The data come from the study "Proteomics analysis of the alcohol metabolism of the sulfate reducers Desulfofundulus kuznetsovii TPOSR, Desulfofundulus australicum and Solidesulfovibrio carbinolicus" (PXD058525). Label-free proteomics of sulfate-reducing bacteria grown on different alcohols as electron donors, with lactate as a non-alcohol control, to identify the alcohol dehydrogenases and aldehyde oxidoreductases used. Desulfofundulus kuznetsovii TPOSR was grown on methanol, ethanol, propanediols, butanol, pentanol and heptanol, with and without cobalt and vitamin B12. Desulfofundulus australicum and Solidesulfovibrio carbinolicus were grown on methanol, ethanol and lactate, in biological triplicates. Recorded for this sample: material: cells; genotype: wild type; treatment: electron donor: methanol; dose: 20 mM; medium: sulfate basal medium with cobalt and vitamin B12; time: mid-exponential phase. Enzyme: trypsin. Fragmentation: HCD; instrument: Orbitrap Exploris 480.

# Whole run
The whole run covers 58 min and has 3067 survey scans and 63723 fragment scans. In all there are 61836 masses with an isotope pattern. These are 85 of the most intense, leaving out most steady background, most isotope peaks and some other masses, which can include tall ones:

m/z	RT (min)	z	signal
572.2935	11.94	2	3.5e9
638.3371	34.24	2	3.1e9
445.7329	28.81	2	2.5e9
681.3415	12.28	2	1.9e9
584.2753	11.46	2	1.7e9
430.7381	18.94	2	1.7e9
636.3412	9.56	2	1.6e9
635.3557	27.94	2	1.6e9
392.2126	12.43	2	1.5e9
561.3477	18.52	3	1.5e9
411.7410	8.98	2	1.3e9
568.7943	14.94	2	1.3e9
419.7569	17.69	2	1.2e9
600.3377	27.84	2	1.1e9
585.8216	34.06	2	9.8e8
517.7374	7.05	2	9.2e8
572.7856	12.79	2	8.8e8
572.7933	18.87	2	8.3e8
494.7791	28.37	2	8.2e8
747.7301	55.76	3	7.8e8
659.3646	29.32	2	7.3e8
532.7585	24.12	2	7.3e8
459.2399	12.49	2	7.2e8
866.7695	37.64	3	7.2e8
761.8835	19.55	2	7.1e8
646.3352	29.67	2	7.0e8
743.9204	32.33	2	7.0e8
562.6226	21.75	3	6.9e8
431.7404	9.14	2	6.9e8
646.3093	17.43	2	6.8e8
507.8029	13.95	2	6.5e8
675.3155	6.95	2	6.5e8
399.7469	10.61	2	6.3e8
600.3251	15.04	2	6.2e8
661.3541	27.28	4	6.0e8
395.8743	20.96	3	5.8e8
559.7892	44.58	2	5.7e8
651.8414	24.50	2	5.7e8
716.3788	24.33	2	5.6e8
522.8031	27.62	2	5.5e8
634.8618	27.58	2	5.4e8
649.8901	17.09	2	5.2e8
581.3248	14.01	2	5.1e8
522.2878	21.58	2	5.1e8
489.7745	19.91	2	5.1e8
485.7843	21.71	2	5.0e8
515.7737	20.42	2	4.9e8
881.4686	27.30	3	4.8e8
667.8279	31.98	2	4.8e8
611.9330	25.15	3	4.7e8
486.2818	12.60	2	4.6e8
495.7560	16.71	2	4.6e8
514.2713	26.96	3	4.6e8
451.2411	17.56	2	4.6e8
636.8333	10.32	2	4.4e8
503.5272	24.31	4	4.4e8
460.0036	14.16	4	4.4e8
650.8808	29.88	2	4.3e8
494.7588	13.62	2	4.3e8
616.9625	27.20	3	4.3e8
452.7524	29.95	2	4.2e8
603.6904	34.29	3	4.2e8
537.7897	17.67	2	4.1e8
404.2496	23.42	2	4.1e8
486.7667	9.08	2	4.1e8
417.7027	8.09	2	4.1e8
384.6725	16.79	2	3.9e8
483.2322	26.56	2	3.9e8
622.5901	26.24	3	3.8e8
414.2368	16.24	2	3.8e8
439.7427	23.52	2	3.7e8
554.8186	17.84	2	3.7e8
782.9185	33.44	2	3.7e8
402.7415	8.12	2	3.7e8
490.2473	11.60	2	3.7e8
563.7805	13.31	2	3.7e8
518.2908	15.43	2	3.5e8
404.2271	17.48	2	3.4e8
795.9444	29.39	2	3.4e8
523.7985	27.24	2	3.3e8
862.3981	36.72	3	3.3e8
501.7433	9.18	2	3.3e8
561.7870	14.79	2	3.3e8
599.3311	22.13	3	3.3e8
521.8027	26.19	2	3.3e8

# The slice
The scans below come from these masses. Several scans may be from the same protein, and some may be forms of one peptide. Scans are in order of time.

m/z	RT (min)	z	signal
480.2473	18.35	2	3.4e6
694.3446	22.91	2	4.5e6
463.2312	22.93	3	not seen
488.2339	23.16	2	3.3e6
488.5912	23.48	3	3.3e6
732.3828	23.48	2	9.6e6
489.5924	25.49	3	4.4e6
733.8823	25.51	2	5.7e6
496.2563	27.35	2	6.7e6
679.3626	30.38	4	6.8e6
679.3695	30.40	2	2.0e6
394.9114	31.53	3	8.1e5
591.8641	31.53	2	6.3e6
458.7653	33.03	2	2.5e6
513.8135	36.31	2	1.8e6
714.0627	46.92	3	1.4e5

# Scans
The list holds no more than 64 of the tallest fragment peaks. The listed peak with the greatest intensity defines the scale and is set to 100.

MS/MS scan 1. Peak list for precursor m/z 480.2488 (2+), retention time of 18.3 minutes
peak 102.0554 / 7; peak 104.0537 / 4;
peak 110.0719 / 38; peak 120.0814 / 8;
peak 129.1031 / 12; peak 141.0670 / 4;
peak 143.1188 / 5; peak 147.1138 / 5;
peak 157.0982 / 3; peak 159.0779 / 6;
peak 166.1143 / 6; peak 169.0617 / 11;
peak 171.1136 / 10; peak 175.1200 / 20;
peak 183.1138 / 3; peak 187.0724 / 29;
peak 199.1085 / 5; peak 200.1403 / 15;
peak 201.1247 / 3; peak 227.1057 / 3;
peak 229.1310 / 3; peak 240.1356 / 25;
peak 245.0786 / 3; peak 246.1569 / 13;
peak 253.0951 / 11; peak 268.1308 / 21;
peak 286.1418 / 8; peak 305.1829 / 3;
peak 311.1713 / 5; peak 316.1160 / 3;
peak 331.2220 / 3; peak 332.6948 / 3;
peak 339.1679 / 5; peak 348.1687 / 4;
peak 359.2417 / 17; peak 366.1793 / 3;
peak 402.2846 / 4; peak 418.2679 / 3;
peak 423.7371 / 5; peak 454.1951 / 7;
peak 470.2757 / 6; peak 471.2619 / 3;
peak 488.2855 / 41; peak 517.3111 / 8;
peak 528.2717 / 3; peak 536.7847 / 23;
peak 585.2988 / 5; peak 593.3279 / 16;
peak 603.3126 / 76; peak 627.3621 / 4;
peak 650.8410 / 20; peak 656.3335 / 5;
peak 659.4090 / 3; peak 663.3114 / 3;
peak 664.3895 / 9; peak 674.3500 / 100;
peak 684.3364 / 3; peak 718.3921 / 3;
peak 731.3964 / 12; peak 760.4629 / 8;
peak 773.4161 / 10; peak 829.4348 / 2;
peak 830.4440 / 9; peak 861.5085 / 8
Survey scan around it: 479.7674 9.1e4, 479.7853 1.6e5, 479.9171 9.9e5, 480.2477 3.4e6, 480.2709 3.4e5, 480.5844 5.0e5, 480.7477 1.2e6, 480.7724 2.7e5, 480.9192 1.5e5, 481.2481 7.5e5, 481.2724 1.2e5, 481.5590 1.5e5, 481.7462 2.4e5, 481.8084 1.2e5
First choice: EGVADELAR (0.99)
Fragment ions: y6 674.3500, y5 603.3126, y4 488.2855, b2 187.0724, b3-H2O 268.1308, y1 175.1200, y3 359.2417, y2 246.1569, internal GV-CO 129.1031, b2-H2O 169.0617, internal VA 171.1136, y7 773.4161, y8 830.4440, b3 286.1418, b5-H2O 454.1951, a1 102.0554, y4-H2O 470.2757, a2 159.0779, b4-H2O 339.1679, y6-H2O 656.3335, internal VA-CO 143.1188, y5-H2O 585.2988, internal ADE 316.1160, internal DE 245.0786, internal GV 157.0982, y4-NH3 471.2619, y2-NH3 229.1310

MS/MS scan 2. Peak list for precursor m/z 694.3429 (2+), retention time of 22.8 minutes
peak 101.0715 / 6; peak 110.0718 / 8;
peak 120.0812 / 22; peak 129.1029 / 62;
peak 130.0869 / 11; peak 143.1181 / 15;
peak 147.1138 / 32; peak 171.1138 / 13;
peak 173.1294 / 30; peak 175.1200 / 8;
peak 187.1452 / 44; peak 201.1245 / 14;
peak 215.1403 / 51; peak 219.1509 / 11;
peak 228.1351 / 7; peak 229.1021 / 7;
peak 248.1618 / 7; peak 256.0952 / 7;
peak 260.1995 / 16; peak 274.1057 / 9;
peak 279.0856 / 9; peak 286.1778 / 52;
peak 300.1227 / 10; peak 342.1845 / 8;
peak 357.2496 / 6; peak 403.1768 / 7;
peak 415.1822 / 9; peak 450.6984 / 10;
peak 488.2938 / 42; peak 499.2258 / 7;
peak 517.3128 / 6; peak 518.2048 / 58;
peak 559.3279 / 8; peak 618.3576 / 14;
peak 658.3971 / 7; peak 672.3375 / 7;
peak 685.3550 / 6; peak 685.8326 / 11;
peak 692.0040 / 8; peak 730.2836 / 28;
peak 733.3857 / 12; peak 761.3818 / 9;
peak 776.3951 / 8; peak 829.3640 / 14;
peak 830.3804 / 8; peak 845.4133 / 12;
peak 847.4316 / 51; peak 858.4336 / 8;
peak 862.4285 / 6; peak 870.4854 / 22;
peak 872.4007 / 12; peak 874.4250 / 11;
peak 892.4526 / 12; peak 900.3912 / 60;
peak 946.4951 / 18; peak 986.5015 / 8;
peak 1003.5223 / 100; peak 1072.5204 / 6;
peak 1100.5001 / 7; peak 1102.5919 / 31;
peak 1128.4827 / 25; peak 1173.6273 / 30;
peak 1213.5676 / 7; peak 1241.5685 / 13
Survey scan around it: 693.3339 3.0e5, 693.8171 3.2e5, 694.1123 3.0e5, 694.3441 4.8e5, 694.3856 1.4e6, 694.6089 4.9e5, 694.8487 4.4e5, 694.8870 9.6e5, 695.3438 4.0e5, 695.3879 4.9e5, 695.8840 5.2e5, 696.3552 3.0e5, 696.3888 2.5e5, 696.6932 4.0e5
First choice: RMDDPDVAPMLK (0.99)
Fragment ions: y1-H2O 129.1029, b8 900.3912, b4 518.2048, y4 488.2938, y1 147.1138, b6 730.2836, b10 1128.4827, y8 870.4854, y2 260.1995, b7 829.3640, b11 1241.5685, a8 872.4007, p-NH3++ 685.8326, y1-NH3 130.0869, b8++ 450.6984, b7++ 415.1822, y5 559.3279, internal PML 342.1845, y6 658.3971, b3 403.1768, y11-H2O 1213.5676, b9++ 499.2258
Likely interfering peptide: TLAVGVNDTAGTIR [z=2] - y1 175.1200, b2 215.1403, b3 286.1778, y5 517.3128, y6 618.3576, y7 733.3857, y8 847.4316, y9 946.4951, y10 1003.5223, y11 1102.5919, y12 1173.6273

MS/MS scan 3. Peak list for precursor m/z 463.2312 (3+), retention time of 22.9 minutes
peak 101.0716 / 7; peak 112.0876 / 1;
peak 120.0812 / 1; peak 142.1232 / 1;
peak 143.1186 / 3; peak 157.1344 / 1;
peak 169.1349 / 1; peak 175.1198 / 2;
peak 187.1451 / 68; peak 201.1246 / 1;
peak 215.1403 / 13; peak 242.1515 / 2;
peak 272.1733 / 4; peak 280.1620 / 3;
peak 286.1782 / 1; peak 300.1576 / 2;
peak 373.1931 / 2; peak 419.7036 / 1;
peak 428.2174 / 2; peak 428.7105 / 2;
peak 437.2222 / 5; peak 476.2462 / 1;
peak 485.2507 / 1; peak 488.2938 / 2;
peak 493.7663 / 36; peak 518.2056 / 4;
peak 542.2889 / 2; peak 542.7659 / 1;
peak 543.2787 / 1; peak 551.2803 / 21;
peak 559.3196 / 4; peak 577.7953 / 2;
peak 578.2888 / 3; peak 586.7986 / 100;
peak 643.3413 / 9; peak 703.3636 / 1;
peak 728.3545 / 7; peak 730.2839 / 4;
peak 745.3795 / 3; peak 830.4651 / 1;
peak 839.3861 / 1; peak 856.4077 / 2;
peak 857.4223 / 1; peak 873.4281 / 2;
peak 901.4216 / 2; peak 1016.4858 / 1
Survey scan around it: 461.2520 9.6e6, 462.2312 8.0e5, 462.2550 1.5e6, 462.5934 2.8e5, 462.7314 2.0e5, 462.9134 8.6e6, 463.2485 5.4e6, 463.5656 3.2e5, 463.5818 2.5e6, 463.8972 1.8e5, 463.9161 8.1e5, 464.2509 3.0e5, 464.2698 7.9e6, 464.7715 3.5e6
Same neutral mass as scan 2, at another charge and at about the same time. Shared peaks include scan 2's b4, b6, y4 and y5.
First choice: RMDDPDVAPMLK (0.90)
Fragment ions: b4 518.2056, y5 559.3196, b6 730.2839, y5++ 280.1620, y4 488.2938, imm. R-NH3 112.0876

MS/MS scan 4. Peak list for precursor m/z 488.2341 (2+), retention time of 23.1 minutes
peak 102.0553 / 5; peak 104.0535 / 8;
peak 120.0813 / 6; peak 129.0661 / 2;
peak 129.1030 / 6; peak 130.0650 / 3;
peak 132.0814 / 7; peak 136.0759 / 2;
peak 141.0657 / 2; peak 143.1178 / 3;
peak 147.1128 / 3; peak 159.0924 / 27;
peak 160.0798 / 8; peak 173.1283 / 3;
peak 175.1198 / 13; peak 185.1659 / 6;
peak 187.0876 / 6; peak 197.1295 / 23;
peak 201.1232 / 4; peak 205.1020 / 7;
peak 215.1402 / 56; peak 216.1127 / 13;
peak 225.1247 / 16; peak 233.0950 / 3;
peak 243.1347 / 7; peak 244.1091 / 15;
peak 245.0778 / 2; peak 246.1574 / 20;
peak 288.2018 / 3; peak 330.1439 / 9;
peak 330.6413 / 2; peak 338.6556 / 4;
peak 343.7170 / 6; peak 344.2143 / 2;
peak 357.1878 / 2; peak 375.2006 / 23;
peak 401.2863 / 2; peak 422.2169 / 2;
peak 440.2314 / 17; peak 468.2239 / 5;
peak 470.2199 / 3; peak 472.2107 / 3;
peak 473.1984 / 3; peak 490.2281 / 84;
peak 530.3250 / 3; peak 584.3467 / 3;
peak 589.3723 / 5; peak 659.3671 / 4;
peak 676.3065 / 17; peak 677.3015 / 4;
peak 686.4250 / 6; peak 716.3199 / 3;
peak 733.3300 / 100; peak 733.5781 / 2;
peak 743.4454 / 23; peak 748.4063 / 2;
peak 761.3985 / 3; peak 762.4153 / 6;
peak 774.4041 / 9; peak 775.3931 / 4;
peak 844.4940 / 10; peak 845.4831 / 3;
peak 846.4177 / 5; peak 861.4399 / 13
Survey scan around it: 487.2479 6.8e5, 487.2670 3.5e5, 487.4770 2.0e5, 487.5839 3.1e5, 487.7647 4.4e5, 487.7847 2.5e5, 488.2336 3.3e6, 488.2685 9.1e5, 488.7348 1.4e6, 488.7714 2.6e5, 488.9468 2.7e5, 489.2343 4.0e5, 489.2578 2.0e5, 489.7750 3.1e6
First choice: ELGWDEAR (0.99)
Fragment ions: y6 733.3300, y4 490.2281, a2 215.1402, imm. W 159.0924, y3 375.2006, y2 246.1574, y5 676.3065, b2-H2O 225.1247, internal GW 244.1091, internal GW-CO 216.1127, y1 175.1198, y5-NH3++ 330.1439, b2 243.1347, a1 102.0553, b4-H2O 468.2239, y7 846.4177, y5++ 338.6556, y4-NH3 473.1984, y3-H2O 357.1878, internal DE 245.0778

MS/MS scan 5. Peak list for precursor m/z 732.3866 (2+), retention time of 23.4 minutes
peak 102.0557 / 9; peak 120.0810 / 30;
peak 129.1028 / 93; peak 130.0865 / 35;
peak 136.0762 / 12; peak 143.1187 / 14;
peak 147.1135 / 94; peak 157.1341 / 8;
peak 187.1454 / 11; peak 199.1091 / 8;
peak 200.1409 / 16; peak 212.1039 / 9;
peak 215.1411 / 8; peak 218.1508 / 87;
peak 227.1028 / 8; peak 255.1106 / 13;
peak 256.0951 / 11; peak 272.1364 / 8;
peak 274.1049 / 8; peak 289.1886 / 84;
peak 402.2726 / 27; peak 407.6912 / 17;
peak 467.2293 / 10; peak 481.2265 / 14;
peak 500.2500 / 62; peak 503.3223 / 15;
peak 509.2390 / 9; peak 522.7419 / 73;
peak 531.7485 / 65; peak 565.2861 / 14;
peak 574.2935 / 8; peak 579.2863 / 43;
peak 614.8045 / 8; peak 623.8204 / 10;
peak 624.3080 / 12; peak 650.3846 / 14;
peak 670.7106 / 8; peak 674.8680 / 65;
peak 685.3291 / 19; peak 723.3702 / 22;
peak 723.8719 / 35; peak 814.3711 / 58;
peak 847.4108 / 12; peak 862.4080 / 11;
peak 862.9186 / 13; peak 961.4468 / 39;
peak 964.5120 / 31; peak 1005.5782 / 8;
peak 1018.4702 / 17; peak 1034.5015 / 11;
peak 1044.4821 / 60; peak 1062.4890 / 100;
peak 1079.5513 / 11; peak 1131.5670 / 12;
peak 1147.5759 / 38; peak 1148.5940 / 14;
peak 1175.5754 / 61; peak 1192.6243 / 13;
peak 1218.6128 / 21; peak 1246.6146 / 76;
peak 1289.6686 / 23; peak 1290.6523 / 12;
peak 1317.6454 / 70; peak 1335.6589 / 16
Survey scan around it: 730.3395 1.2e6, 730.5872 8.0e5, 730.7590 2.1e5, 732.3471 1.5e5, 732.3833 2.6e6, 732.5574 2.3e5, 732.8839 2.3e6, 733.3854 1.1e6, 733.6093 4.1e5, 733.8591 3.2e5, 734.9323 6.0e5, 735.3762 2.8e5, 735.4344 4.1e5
First choice: DRLDGQEFTIAAK (0.99)
Fragment ions: b9 1062.4890, y1 147.1135, y1-H2O 129.1028, y2 218.1508, y3 289.1886, b11 1246.6146, b9-H2O++ 522.7419, b12 1317.6454, b9++ 531.7485, y12++ 674.8680, b4 500.2500, b10 1175.5754, b9-H2O 1044.4821, b7 814.3711, b10-H2O++ 579.2863, b8 961.4468, a10 1147.5759, y1-NH3 130.0865, p-NH3++ 723.8719, y9 964.5120, imm. F 120.0810, y4 402.2726, p-H2O++ 723.3702, a11 1218.6128, b6 685.3291, b7++ 407.6912, y2-H2O 200.1409, y5 503.3223, y6 650.3846, b8++ 481.2265, y11 1192.6243, b2-NH3 255.1106, a9 1034.5015, y10 1079.5513, internal TI-CO 187.1454, imm. E 102.0557, internal TI 215.1411, b2 272.1364, b11-H2O++ 614.8045

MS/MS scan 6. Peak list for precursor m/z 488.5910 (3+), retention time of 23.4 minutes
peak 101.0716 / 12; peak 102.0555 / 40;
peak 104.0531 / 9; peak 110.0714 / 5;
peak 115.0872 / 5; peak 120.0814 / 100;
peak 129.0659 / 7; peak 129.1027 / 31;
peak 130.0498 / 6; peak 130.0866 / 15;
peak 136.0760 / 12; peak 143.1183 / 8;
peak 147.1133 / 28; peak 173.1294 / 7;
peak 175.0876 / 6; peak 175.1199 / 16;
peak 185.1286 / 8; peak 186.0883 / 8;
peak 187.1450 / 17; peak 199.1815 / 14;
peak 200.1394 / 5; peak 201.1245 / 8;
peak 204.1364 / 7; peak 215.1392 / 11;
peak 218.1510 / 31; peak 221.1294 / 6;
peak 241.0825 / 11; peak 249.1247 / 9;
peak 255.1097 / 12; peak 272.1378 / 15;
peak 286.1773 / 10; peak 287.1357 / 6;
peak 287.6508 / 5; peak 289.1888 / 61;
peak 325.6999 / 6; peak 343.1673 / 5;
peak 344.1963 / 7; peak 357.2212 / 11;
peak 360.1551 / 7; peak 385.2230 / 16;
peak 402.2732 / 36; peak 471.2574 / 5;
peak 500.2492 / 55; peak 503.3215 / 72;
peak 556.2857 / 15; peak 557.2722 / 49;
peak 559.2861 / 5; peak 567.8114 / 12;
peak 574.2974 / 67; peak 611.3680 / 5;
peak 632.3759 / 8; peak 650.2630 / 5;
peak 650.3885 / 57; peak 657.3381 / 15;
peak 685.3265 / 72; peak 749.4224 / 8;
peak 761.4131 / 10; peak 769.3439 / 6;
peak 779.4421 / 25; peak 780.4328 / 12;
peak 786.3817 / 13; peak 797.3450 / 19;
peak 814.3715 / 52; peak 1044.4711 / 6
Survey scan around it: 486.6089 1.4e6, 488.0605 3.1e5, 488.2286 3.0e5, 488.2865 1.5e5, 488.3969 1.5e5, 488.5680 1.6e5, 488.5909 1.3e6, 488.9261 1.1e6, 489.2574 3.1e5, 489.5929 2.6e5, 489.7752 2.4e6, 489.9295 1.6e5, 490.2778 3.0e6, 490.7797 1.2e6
Same neutral mass as scan 5, at another charge and at about the same time. Recurring here: that scan's b6, b7, y1, y2, y3, y4, y5 and y6.
First choice: DRLDGQEFTIAAK (0.99)
Fragment ions: imm. F 120.0814, y5 503.3215, b6 685.3265, y3 289.1888, y6 650.3885, b4 500.2492, b7 814.3715, b5 557.2722, imm. E 102.0555, y4 402.2732, y2 218.1510, y1-H2O 129.1027, y1 147.1133, y7 779.4421, b7-NH3 797.3450, internal TI-CO 187.1450, b3 385.2230, b2 272.1378, y1-NH3 130.0866, a6 657.3381, a7 786.3817, b2-NH3 255.1097, imm. Q 101.0716, a3 357.2212, internal TI 215.1392, y7-H2O 761.4131, internal TIA 286.1773, internal FT 249.1247, y6-H2O 632.3759, y2-NH3 201.1245, internal GQ 186.0883, internal IA 185.1286, internal FT-CO 221.1294, b9-H2O 1044.4711, y6++ 325.6999, y2-H2O 200.1394, b6++ 343.1673

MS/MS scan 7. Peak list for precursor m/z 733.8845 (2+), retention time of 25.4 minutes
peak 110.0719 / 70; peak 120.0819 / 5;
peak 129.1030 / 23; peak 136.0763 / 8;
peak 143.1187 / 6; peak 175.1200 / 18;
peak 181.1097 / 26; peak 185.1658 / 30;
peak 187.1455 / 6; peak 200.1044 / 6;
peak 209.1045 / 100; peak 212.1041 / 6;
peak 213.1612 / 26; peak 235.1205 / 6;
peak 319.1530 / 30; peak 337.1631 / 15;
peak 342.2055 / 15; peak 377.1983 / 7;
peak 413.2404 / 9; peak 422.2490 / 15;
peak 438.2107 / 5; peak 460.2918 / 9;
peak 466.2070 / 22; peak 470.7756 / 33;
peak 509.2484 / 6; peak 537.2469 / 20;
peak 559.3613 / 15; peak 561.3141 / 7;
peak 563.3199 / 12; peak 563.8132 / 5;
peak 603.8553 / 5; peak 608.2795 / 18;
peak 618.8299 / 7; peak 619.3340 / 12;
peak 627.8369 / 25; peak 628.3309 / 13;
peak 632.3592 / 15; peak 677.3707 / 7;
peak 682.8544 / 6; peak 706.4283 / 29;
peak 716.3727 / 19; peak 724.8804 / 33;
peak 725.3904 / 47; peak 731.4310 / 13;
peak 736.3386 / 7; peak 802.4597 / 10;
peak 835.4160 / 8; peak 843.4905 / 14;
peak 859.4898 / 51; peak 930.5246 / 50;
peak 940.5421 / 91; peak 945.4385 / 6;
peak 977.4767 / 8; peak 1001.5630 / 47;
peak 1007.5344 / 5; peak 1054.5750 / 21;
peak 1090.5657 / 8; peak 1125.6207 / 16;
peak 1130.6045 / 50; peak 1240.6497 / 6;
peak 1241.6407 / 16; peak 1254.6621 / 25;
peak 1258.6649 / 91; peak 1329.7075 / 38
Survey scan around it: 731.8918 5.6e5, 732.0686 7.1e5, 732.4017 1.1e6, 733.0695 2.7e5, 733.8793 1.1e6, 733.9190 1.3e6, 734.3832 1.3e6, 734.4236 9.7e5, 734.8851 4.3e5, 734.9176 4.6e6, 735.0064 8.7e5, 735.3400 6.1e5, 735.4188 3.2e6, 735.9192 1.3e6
First choice: HAQEAAGAVAAIMAR (0.99)
Fragment ions: b2 209.1045, y13 1258.6649, imm. H 110.0719, y9 859.4898, y10 930.5246, y12 1130.6045, y11 1001.5630, y14 1329.7075, p-H2O++ 724.8804, b3-H2O 319.1530, a2 181.1097, b4 466.2070, b5 537.2469, b6 608.2795, y1 175.1200, y13-NH3 1241.6407, b3 337.1631, y6 632.3592, y7 731.4310, y8 802.4597, b12 1090.5657, b9 835.4160, b11 977.4767, b8 736.3386, y5 561.3141, y3 377.1983, y13-H2O 1240.6497, internal AQ 200.1044, a5 509.2484, a4 438.2107
Likely interfering peptide: LVEANPHFVTALR [z=2] - b2 213.1612, b3 342.2055, b4 413.2404, y4 460.2918, y5 559.3613, y6 706.4283, y7 843.4905, y8 940.5421, b9 1007.5344, y10 1125.6207, y11 1254.6621

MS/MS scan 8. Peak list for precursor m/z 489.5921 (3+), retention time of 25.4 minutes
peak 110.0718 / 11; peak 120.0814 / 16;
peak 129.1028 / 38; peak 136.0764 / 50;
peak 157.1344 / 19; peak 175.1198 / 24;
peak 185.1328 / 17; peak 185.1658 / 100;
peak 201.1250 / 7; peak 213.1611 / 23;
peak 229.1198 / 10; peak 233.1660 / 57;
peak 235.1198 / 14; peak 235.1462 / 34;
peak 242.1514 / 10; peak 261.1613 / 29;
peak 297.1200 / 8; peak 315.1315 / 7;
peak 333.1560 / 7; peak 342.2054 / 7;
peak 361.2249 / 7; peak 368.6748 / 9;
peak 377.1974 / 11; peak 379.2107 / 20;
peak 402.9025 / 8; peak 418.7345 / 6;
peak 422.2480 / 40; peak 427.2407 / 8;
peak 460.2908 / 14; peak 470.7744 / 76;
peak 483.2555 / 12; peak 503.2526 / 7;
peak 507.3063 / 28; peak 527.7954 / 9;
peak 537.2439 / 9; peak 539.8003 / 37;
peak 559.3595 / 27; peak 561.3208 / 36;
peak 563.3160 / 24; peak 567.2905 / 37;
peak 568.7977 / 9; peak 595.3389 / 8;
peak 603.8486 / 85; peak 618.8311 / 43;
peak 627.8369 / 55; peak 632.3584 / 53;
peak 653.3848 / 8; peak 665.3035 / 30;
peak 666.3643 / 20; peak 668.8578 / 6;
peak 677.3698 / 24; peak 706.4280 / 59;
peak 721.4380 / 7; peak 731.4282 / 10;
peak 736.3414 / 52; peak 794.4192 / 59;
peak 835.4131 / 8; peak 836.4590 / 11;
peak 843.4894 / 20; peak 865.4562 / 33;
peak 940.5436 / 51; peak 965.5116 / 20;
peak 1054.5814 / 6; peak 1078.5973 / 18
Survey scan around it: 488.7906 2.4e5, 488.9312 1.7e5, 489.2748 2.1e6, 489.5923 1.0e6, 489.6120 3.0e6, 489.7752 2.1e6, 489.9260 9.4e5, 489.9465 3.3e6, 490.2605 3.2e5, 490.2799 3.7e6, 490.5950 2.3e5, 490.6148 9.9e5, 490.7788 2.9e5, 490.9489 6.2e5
The same neutral mass as scan 7, at another charge and at about the same time. The peaks in common include scan 7's b5, b8, b9, y1, y3, y5, y6 and y7.
First choice: HAQEAAGAVAAIMAR (0.99)
Fragment ions: y6 632.3584, b8 736.3414, y5 561.3208, b7 665.3035, y1 175.1198, imm. H 110.0718, y3 377.1974, y7 731.4282, b8++ 368.6748, b5 537.2439, b9 835.4131, b7++ 333.1560
Likely interfering peptide: LVEANPHFVTALR [z=3] - b2 213.1611, b3 342.2054, y4 460.2908, y5 559.3595, y6 706.4280, y7 843.4894, y8 940.5436, y9 1054.5814

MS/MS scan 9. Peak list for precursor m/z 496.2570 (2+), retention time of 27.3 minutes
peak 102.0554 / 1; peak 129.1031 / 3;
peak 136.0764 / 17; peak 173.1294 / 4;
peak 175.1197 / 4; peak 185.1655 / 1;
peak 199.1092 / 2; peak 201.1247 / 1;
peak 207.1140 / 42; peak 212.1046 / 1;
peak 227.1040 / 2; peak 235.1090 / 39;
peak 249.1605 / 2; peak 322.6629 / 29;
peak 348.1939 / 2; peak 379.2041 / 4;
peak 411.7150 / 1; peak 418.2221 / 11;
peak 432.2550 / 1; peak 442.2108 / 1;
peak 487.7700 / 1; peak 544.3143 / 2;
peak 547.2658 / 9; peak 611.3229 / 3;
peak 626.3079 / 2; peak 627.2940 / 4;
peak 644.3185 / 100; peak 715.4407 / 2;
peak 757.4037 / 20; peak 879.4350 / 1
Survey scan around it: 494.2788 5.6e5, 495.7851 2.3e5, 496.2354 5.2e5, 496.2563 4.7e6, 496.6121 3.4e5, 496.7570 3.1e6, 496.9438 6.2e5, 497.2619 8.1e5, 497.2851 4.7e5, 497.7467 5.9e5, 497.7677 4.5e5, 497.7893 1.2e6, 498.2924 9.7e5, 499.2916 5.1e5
First choice: AYLPEGWR (0.99)
Fragment ions: y5 644.3185, a2 207.1140, b2 235.1090, y5++ 322.6629, y6 757.4037, imm. Y 136.0764, y3 418.2221, y4 547.2658, y5-NH3 627.2940, y6++ 379.2041, y1 175.1197, y5-H2O 626.3079, internal PE 227.1040, internal PE-CO 199.1092, b3 348.1939, imm. E 102.0554

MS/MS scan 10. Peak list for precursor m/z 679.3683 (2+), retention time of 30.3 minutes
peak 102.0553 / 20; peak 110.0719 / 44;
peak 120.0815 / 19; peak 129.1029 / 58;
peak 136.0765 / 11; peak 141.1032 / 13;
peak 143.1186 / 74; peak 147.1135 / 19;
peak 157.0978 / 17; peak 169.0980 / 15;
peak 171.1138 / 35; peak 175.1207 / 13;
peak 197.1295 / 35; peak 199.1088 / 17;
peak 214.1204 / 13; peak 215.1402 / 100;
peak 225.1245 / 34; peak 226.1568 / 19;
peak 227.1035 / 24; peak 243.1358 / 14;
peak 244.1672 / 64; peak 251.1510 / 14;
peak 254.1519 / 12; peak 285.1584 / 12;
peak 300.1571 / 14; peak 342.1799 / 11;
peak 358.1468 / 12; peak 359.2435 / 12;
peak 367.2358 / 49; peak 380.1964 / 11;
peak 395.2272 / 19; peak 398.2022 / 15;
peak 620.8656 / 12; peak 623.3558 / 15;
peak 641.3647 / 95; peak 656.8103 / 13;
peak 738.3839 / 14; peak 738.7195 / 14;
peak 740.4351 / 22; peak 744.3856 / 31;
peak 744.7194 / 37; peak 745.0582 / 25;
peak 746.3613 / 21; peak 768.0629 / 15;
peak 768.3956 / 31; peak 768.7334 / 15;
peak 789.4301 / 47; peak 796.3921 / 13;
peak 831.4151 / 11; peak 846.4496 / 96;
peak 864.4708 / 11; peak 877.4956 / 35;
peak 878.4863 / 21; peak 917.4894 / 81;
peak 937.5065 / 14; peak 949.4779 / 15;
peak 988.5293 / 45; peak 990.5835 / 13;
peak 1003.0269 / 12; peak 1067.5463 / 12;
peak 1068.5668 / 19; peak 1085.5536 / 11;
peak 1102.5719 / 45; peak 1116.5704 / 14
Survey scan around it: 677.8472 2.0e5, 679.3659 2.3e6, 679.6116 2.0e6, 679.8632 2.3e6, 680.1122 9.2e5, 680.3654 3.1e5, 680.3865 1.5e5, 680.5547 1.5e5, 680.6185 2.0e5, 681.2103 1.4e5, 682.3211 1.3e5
First choice: GVVNAAGPFADAIR (0.99)
Fragment ions: y8 846.4496, y9 917.4894, a2 129.1029, y7 789.4301, y10 988.5293, y11 1102.5719, imm. F 120.0815, b2 157.0978, y1 175.1207, internal VNA 285.1584, y3 359.2435, y11-NH3 1085.5536
Likely interfering peptide: ELGIAPEMFEKNDIHIHVPAGATPK [z=4] - y1 147.1135, b2 243.1358, y2 244.1672, b3 300.1571, y7 641.3647, y8 740.4351, y9 877.4956, y10 990.5835

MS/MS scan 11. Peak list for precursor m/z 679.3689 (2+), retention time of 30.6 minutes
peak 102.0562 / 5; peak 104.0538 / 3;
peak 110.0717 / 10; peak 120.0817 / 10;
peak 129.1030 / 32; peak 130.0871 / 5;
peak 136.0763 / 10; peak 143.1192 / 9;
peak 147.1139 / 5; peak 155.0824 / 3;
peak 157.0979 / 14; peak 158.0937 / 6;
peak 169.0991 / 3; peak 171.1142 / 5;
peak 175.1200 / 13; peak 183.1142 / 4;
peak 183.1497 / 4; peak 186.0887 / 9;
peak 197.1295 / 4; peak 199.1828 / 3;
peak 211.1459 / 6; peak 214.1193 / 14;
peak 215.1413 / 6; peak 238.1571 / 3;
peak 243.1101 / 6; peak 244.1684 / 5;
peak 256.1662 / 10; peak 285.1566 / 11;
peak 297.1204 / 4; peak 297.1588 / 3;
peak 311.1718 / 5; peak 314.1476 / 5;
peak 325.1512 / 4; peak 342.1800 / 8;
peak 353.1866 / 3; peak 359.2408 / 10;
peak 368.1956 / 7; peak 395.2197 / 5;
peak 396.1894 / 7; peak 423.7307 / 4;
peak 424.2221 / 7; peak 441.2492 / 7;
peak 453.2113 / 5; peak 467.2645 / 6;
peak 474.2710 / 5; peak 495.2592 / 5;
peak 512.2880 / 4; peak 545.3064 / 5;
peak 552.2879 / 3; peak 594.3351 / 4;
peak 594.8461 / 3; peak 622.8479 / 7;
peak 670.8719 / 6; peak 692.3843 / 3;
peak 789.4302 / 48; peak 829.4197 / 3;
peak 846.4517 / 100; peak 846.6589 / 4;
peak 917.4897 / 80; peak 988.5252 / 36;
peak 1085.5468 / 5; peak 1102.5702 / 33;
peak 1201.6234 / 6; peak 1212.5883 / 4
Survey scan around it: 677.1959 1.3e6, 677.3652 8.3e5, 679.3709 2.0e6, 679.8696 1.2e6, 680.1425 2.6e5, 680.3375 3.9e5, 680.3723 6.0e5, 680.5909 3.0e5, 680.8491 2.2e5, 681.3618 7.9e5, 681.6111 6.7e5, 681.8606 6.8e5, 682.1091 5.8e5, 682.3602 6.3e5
Same precursor as scan 10 and at about the same time. Recurring here: that scan's b2, y1, y3, y7, y8, y9, y10 and y11.
First choice: GVVNAAGPFADAIR (0.99)
Fragment ions: y8 846.4517, y9 917.4897, y7 789.4302, y10 988.5252, y11 1102.5702, a2 129.1030, internal VN 214.1193, b2 157.0979, y1 175.1200, internal VNA 285.1566, b3 256.1662, y3 359.2408, imm. F 120.0817, internal NA 186.0887, b5-NH3 424.2221, b5 441.2492, y1-NH3 158.0937, y5 545.3064, y4 474.2710, y7++ 395.2197, y11-NH3 1085.5468, b6-NH3 495.2592, internal NAAG 314.1476, y8++ 423.7307, b6 512.2880, b7-NH3 552.2879, internal AAGP 297.1588, y8-NH3 829.4197, b4-NH3 353.1866, internal GP 155.0824, b3-H2O 238.1571, y6 692.3843

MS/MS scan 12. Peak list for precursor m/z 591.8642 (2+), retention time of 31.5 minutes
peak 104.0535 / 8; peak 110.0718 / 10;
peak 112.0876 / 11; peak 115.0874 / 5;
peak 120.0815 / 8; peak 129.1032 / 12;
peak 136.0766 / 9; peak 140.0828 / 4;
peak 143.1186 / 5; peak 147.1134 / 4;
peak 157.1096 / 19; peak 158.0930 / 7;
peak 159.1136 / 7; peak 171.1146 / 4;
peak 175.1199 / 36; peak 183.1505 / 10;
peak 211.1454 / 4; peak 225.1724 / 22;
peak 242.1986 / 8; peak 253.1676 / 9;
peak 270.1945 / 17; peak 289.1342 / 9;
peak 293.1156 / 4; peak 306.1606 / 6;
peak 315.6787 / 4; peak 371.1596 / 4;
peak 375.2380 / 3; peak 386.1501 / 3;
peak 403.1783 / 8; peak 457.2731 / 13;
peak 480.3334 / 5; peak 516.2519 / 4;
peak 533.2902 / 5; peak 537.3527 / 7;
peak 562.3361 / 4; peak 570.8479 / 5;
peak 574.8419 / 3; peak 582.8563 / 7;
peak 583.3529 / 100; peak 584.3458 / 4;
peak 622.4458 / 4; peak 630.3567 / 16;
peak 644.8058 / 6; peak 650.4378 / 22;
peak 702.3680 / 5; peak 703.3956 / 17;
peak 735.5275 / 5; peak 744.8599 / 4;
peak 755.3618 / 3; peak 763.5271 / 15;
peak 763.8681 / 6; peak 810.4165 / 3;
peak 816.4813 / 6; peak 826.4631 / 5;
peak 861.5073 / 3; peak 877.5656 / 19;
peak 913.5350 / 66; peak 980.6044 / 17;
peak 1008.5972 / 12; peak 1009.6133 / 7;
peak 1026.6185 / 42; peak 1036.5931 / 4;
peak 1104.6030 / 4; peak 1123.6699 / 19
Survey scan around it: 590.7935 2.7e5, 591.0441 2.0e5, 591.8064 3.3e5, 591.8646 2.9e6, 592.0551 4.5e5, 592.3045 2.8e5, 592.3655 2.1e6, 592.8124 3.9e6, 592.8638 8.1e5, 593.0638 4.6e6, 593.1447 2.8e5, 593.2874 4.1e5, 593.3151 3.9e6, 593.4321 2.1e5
First choice: RLPLGLLNMR (0.99)
Fragment ions: p-NH3++ 583.3529, y8 913.5350, y9 1026.6185, y1 175.1199, b6 650.4378, y1-H2O 157.1096, b8 877.5656, b2 270.1945, y6 703.3956, b7 763.5271, y8++ 457.2731, imm. R-NH3 112.0876, internal LP-CO 183.1505, b2-NH3 253.1676, y2-NH3 289.1342, a2 242.1986, imm. M 104.0535, y3-NH3 403.1783, p-H2O++ 582.8563, y1-NH3 158.0930, b5 537.3527, y2 306.1606, y7 816.4813, y4 533.2902, internal LG-CO 143.1186, b4 480.3334, a7 735.5275, a6 622.4458, internal LP 211.1454, internal LG 171.1146

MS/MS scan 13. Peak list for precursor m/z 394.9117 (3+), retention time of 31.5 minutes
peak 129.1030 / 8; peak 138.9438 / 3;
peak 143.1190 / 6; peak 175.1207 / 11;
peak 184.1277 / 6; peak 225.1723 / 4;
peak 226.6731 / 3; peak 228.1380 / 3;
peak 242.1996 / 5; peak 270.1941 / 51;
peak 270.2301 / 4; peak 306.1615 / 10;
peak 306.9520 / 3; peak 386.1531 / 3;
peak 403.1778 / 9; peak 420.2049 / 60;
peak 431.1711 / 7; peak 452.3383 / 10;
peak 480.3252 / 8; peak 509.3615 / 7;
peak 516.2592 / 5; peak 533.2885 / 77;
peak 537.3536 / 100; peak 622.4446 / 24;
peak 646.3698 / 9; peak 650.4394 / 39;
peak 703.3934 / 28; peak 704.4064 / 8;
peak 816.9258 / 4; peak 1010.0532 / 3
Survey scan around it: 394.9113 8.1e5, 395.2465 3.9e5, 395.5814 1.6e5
Same neutral mass as scan 12, in a different charge state and at about the same time. Shared peaks include scan 12's b2, b5, b6, y1, y2, y4 and y6.
First choice: RLPLGLLNMR (0.99)
Fragment ions: b5 537.3536, y4 533.2885, y3 420.2049, b2 270.1941, b6 650.4394, y6 703.3934, a6 622.4446, y1 175.1207, y2 306.1615, y3-NH3 403.1778, y5 646.3698, a5 509.3615, b3++ 184.1277, a2 242.1996, y4-NH3 516.2592, internal LN 228.1380

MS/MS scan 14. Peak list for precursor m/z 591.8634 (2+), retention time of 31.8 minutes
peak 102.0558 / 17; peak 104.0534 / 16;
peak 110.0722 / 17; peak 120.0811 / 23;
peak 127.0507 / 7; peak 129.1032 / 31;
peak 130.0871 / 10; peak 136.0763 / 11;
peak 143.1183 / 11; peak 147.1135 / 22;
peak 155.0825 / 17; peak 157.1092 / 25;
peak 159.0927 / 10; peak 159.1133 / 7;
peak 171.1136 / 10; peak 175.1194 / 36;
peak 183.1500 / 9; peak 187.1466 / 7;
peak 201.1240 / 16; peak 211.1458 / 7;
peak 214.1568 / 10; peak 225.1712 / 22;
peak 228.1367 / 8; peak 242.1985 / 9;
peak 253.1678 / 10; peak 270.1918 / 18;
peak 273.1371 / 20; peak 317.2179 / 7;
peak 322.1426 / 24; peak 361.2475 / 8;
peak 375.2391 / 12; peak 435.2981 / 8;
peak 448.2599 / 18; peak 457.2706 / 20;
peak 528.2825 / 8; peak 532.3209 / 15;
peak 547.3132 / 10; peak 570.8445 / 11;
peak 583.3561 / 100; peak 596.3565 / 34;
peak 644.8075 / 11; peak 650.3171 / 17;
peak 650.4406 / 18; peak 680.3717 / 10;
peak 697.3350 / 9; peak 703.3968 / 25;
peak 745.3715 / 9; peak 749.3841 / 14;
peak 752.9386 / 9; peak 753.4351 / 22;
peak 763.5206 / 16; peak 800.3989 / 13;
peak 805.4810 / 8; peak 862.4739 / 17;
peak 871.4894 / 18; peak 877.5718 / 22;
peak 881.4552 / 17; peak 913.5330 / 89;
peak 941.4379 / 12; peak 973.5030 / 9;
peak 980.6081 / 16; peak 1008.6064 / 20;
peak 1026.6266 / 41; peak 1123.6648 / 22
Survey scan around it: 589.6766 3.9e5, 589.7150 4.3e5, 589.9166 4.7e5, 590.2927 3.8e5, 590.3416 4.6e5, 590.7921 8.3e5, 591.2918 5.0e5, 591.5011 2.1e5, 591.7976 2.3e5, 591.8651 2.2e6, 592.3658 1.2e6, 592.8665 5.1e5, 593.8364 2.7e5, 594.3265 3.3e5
The same neutral mass as scan 13, at another charge and at about the same time. Shared peaks include that scan's b2, b6, y1 and y6.
First choice: RLPLGLLNMR (0.99)
Fragment ions: p-NH3++ 583.3561, y8 913.5330, y9 1026.6266, y1 175.1194, y1-H2O 157.1092, y6 703.3968, b8 877.5718, b9 1008.6064, y8++ 457.2706, b2 270.1918, b6 650.4406, a9 980.6081, imm. M 104.0534, b7 763.5206, b2-NH3 253.1678, a2 242.1985

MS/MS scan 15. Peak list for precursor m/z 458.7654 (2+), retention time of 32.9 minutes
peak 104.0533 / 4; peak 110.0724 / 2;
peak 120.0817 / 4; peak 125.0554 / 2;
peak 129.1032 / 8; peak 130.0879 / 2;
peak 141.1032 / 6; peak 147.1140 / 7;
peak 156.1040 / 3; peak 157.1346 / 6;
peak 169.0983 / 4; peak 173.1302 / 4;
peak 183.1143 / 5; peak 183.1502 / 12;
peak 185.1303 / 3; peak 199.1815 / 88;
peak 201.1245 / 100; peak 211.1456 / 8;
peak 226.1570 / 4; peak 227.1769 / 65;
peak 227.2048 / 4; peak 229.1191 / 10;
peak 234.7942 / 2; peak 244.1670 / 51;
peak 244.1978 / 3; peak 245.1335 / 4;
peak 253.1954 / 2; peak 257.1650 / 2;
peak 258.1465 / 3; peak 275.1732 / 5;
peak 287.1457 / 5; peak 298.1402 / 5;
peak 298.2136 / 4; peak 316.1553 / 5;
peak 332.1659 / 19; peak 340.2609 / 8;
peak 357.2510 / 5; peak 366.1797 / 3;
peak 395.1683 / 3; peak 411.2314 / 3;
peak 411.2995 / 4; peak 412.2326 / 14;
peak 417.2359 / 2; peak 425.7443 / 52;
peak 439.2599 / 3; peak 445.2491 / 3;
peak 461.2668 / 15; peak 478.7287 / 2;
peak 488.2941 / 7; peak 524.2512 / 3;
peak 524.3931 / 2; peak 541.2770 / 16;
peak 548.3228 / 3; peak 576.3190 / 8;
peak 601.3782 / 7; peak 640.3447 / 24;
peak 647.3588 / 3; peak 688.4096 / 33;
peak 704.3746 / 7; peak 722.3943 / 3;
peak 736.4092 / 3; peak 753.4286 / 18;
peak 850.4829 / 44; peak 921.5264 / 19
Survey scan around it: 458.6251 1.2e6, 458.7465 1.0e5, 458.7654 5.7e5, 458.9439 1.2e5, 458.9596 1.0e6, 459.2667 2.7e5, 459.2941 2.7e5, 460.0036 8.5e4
First choice: DLSLMIPK (0.99)
Fragment ions: a2 201.1245, y2 244.1670, y6 688.4096, internal SLM 332.1659, b2 229.1191, y1-H2O 129.1032, y1 147.1140, y5 601.3782, y4 488.2941, b3 316.1553, b3-H2O 298.1402, y3 357.2510, y2-H2O 226.1570, imm. M 104.0533, b4-H2O 411.2314, internal LSLM 445.2491, y1-NH3 130.0879
Likely interfering peptide: LLLLAPLVEHQK [z=3] - b2 227.1769, y2 275.1732, b3 340.2609, y3 412.2326, y4 541.2770, y5 640.3447, y6 753.4286, y7 850.4829, y8 921.5264

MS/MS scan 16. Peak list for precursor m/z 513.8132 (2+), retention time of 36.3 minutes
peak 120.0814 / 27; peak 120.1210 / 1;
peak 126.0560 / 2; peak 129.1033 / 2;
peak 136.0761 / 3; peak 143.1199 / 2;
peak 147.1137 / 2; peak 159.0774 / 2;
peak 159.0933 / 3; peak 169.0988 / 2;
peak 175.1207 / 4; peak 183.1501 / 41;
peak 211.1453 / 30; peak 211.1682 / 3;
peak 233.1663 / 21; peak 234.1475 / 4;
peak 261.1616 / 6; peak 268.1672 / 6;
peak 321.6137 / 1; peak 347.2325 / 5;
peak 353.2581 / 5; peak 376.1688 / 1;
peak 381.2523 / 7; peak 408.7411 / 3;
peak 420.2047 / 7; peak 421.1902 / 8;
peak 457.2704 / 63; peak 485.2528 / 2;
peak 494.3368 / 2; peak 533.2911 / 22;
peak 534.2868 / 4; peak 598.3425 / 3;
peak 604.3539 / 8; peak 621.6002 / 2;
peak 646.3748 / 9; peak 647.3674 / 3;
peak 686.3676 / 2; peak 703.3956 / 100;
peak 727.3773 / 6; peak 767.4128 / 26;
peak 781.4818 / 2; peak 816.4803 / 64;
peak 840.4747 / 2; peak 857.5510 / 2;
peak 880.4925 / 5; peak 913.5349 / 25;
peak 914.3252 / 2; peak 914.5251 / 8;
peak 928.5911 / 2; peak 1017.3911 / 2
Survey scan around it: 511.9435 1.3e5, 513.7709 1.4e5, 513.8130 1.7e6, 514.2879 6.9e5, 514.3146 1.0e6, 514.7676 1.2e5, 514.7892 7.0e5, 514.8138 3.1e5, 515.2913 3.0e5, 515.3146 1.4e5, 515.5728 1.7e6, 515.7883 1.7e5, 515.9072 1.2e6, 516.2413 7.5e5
Compared with scan 14, the neutral mass is about 156.10 Da lighter. Recurring here: scan 14's y1, y6, y8 and y8++. Moved by the same mass: that scan's b6 to 494.3368 (b5 here).
First choice: LPLGLLNMR (0.99)
Fragment ions: y6 703.3956, y7 816.4803, y8++ 457.2704, a2 183.1501, b2 211.1453, y8 913.5349, y4 533.2911, y5 646.3748, b4 381.2523, y3 420.2047, internal PLG 268.1672, a4 353.2581, y1 175.1207, y7++ 408.7411, b5 494.3368, y6-NH3 686.3676

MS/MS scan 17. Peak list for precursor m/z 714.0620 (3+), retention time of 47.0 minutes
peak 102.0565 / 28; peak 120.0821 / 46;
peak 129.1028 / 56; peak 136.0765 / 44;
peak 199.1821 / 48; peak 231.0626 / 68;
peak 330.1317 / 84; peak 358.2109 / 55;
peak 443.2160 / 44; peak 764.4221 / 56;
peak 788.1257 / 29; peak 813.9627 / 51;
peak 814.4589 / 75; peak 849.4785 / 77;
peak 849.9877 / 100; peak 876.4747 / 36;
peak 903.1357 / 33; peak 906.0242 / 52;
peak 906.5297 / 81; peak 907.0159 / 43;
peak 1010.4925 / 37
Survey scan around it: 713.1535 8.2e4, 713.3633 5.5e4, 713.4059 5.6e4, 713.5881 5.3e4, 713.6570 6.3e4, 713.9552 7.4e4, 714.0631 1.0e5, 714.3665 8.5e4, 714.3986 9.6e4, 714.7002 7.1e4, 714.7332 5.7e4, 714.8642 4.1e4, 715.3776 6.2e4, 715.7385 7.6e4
First choice: DDVLAVWSGLRPLVFNPNK (0.90)
Fragment ions: y15++ iso1 849.9877, b3 330.1317, y16++ iso1 906.5297, y15++ 849.4785, y14++ iso1 814.4589, b2 231.0626, y13++ 764.4221, y1-H2O 129.1028, y3 358.2109, y16++ 906.0242, y14++ 813.9627, imm. F 120.0821, b4 443.2160

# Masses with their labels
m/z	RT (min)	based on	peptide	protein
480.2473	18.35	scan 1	EGVADELAR	Glycerol-3-phosphate dehydrogenase (A0A4P6HLH1)
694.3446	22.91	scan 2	RMDDPDVAPMLK	Glycerol-3-phosphate dehydrogenase (A0A4P6HLH1)
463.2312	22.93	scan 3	RMDDPDVAPMLK	Glycerol-3-phosphate dehydrogenase (A0A4P6HLH1)
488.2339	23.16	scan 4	ELGWDEAR	Glycerol-3-phosphate dehydrogenase (A0A4P6HLH1)
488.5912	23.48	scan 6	DRLDGQEFTIAAK	Glycerol-3-phosphate dehydrogenase (A0A4P6HLH1)
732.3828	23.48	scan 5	DRLDGQEFTIAAK	Glycerol-3-phosphate dehydrogenase (A0A4P6HLH1)
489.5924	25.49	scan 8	HAQEAAGAVAAIMAR	Glycerol-3-phosphate dehydrogenase (A0A4P6HLH1)
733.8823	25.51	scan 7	HAQEAAGAVAAIMAR	Glycerol-3-phosphate dehydrogenase (A0A4P6HLH1)
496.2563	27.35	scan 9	AYLPEGWR	Glycerol-3-phosphate dehydrogenase (A0A4P6HLH1)
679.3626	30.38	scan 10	GVVNAAGPFADAIR	Glycerol-3-phosphate dehydrogenase (A0A4P6HLH1)
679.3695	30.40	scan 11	GVVNAAGPFADAIR	Glycerol-3-phosphate dehydrogenase (A0A4P6HLH1)
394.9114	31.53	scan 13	RLPLGLLNMR	Glycerol-3-phosphate dehydrogenase (A0A4P6HLH1)
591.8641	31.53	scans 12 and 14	RLPLGLLNMR	Glycerol-3-phosphate dehydrogenase (A0A4P6HLH1)
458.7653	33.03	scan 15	DLSLMIPK	Glycerol-3-phosphate dehydrogenase (A0A4P6HLH1)
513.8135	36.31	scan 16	LPLGLLNMR	Glycerol-3-phosphate dehydrogenase (A0A4P6HLH1)
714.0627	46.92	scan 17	DDVLAVWSGLRPLVFNPNK	Glycerol-3-phosphate dehydrogenase (A0A4P6HLH1)

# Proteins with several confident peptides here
- Scans 1, 2, 3, 4, 5, 6, 7, 8, 9, 10, 11, 12, 13, 14, 15, 16 and 17: 11 peptides of Glycerol-3-phosphate dehydrogenase (C3Y92_12695, A0A4P6HLH1, Solidesulfovibrio carbinolicus). These scans cover residues 212-250, 267-274, 330-348, 413-420, 426-434 and 490-522 of its 552 residues.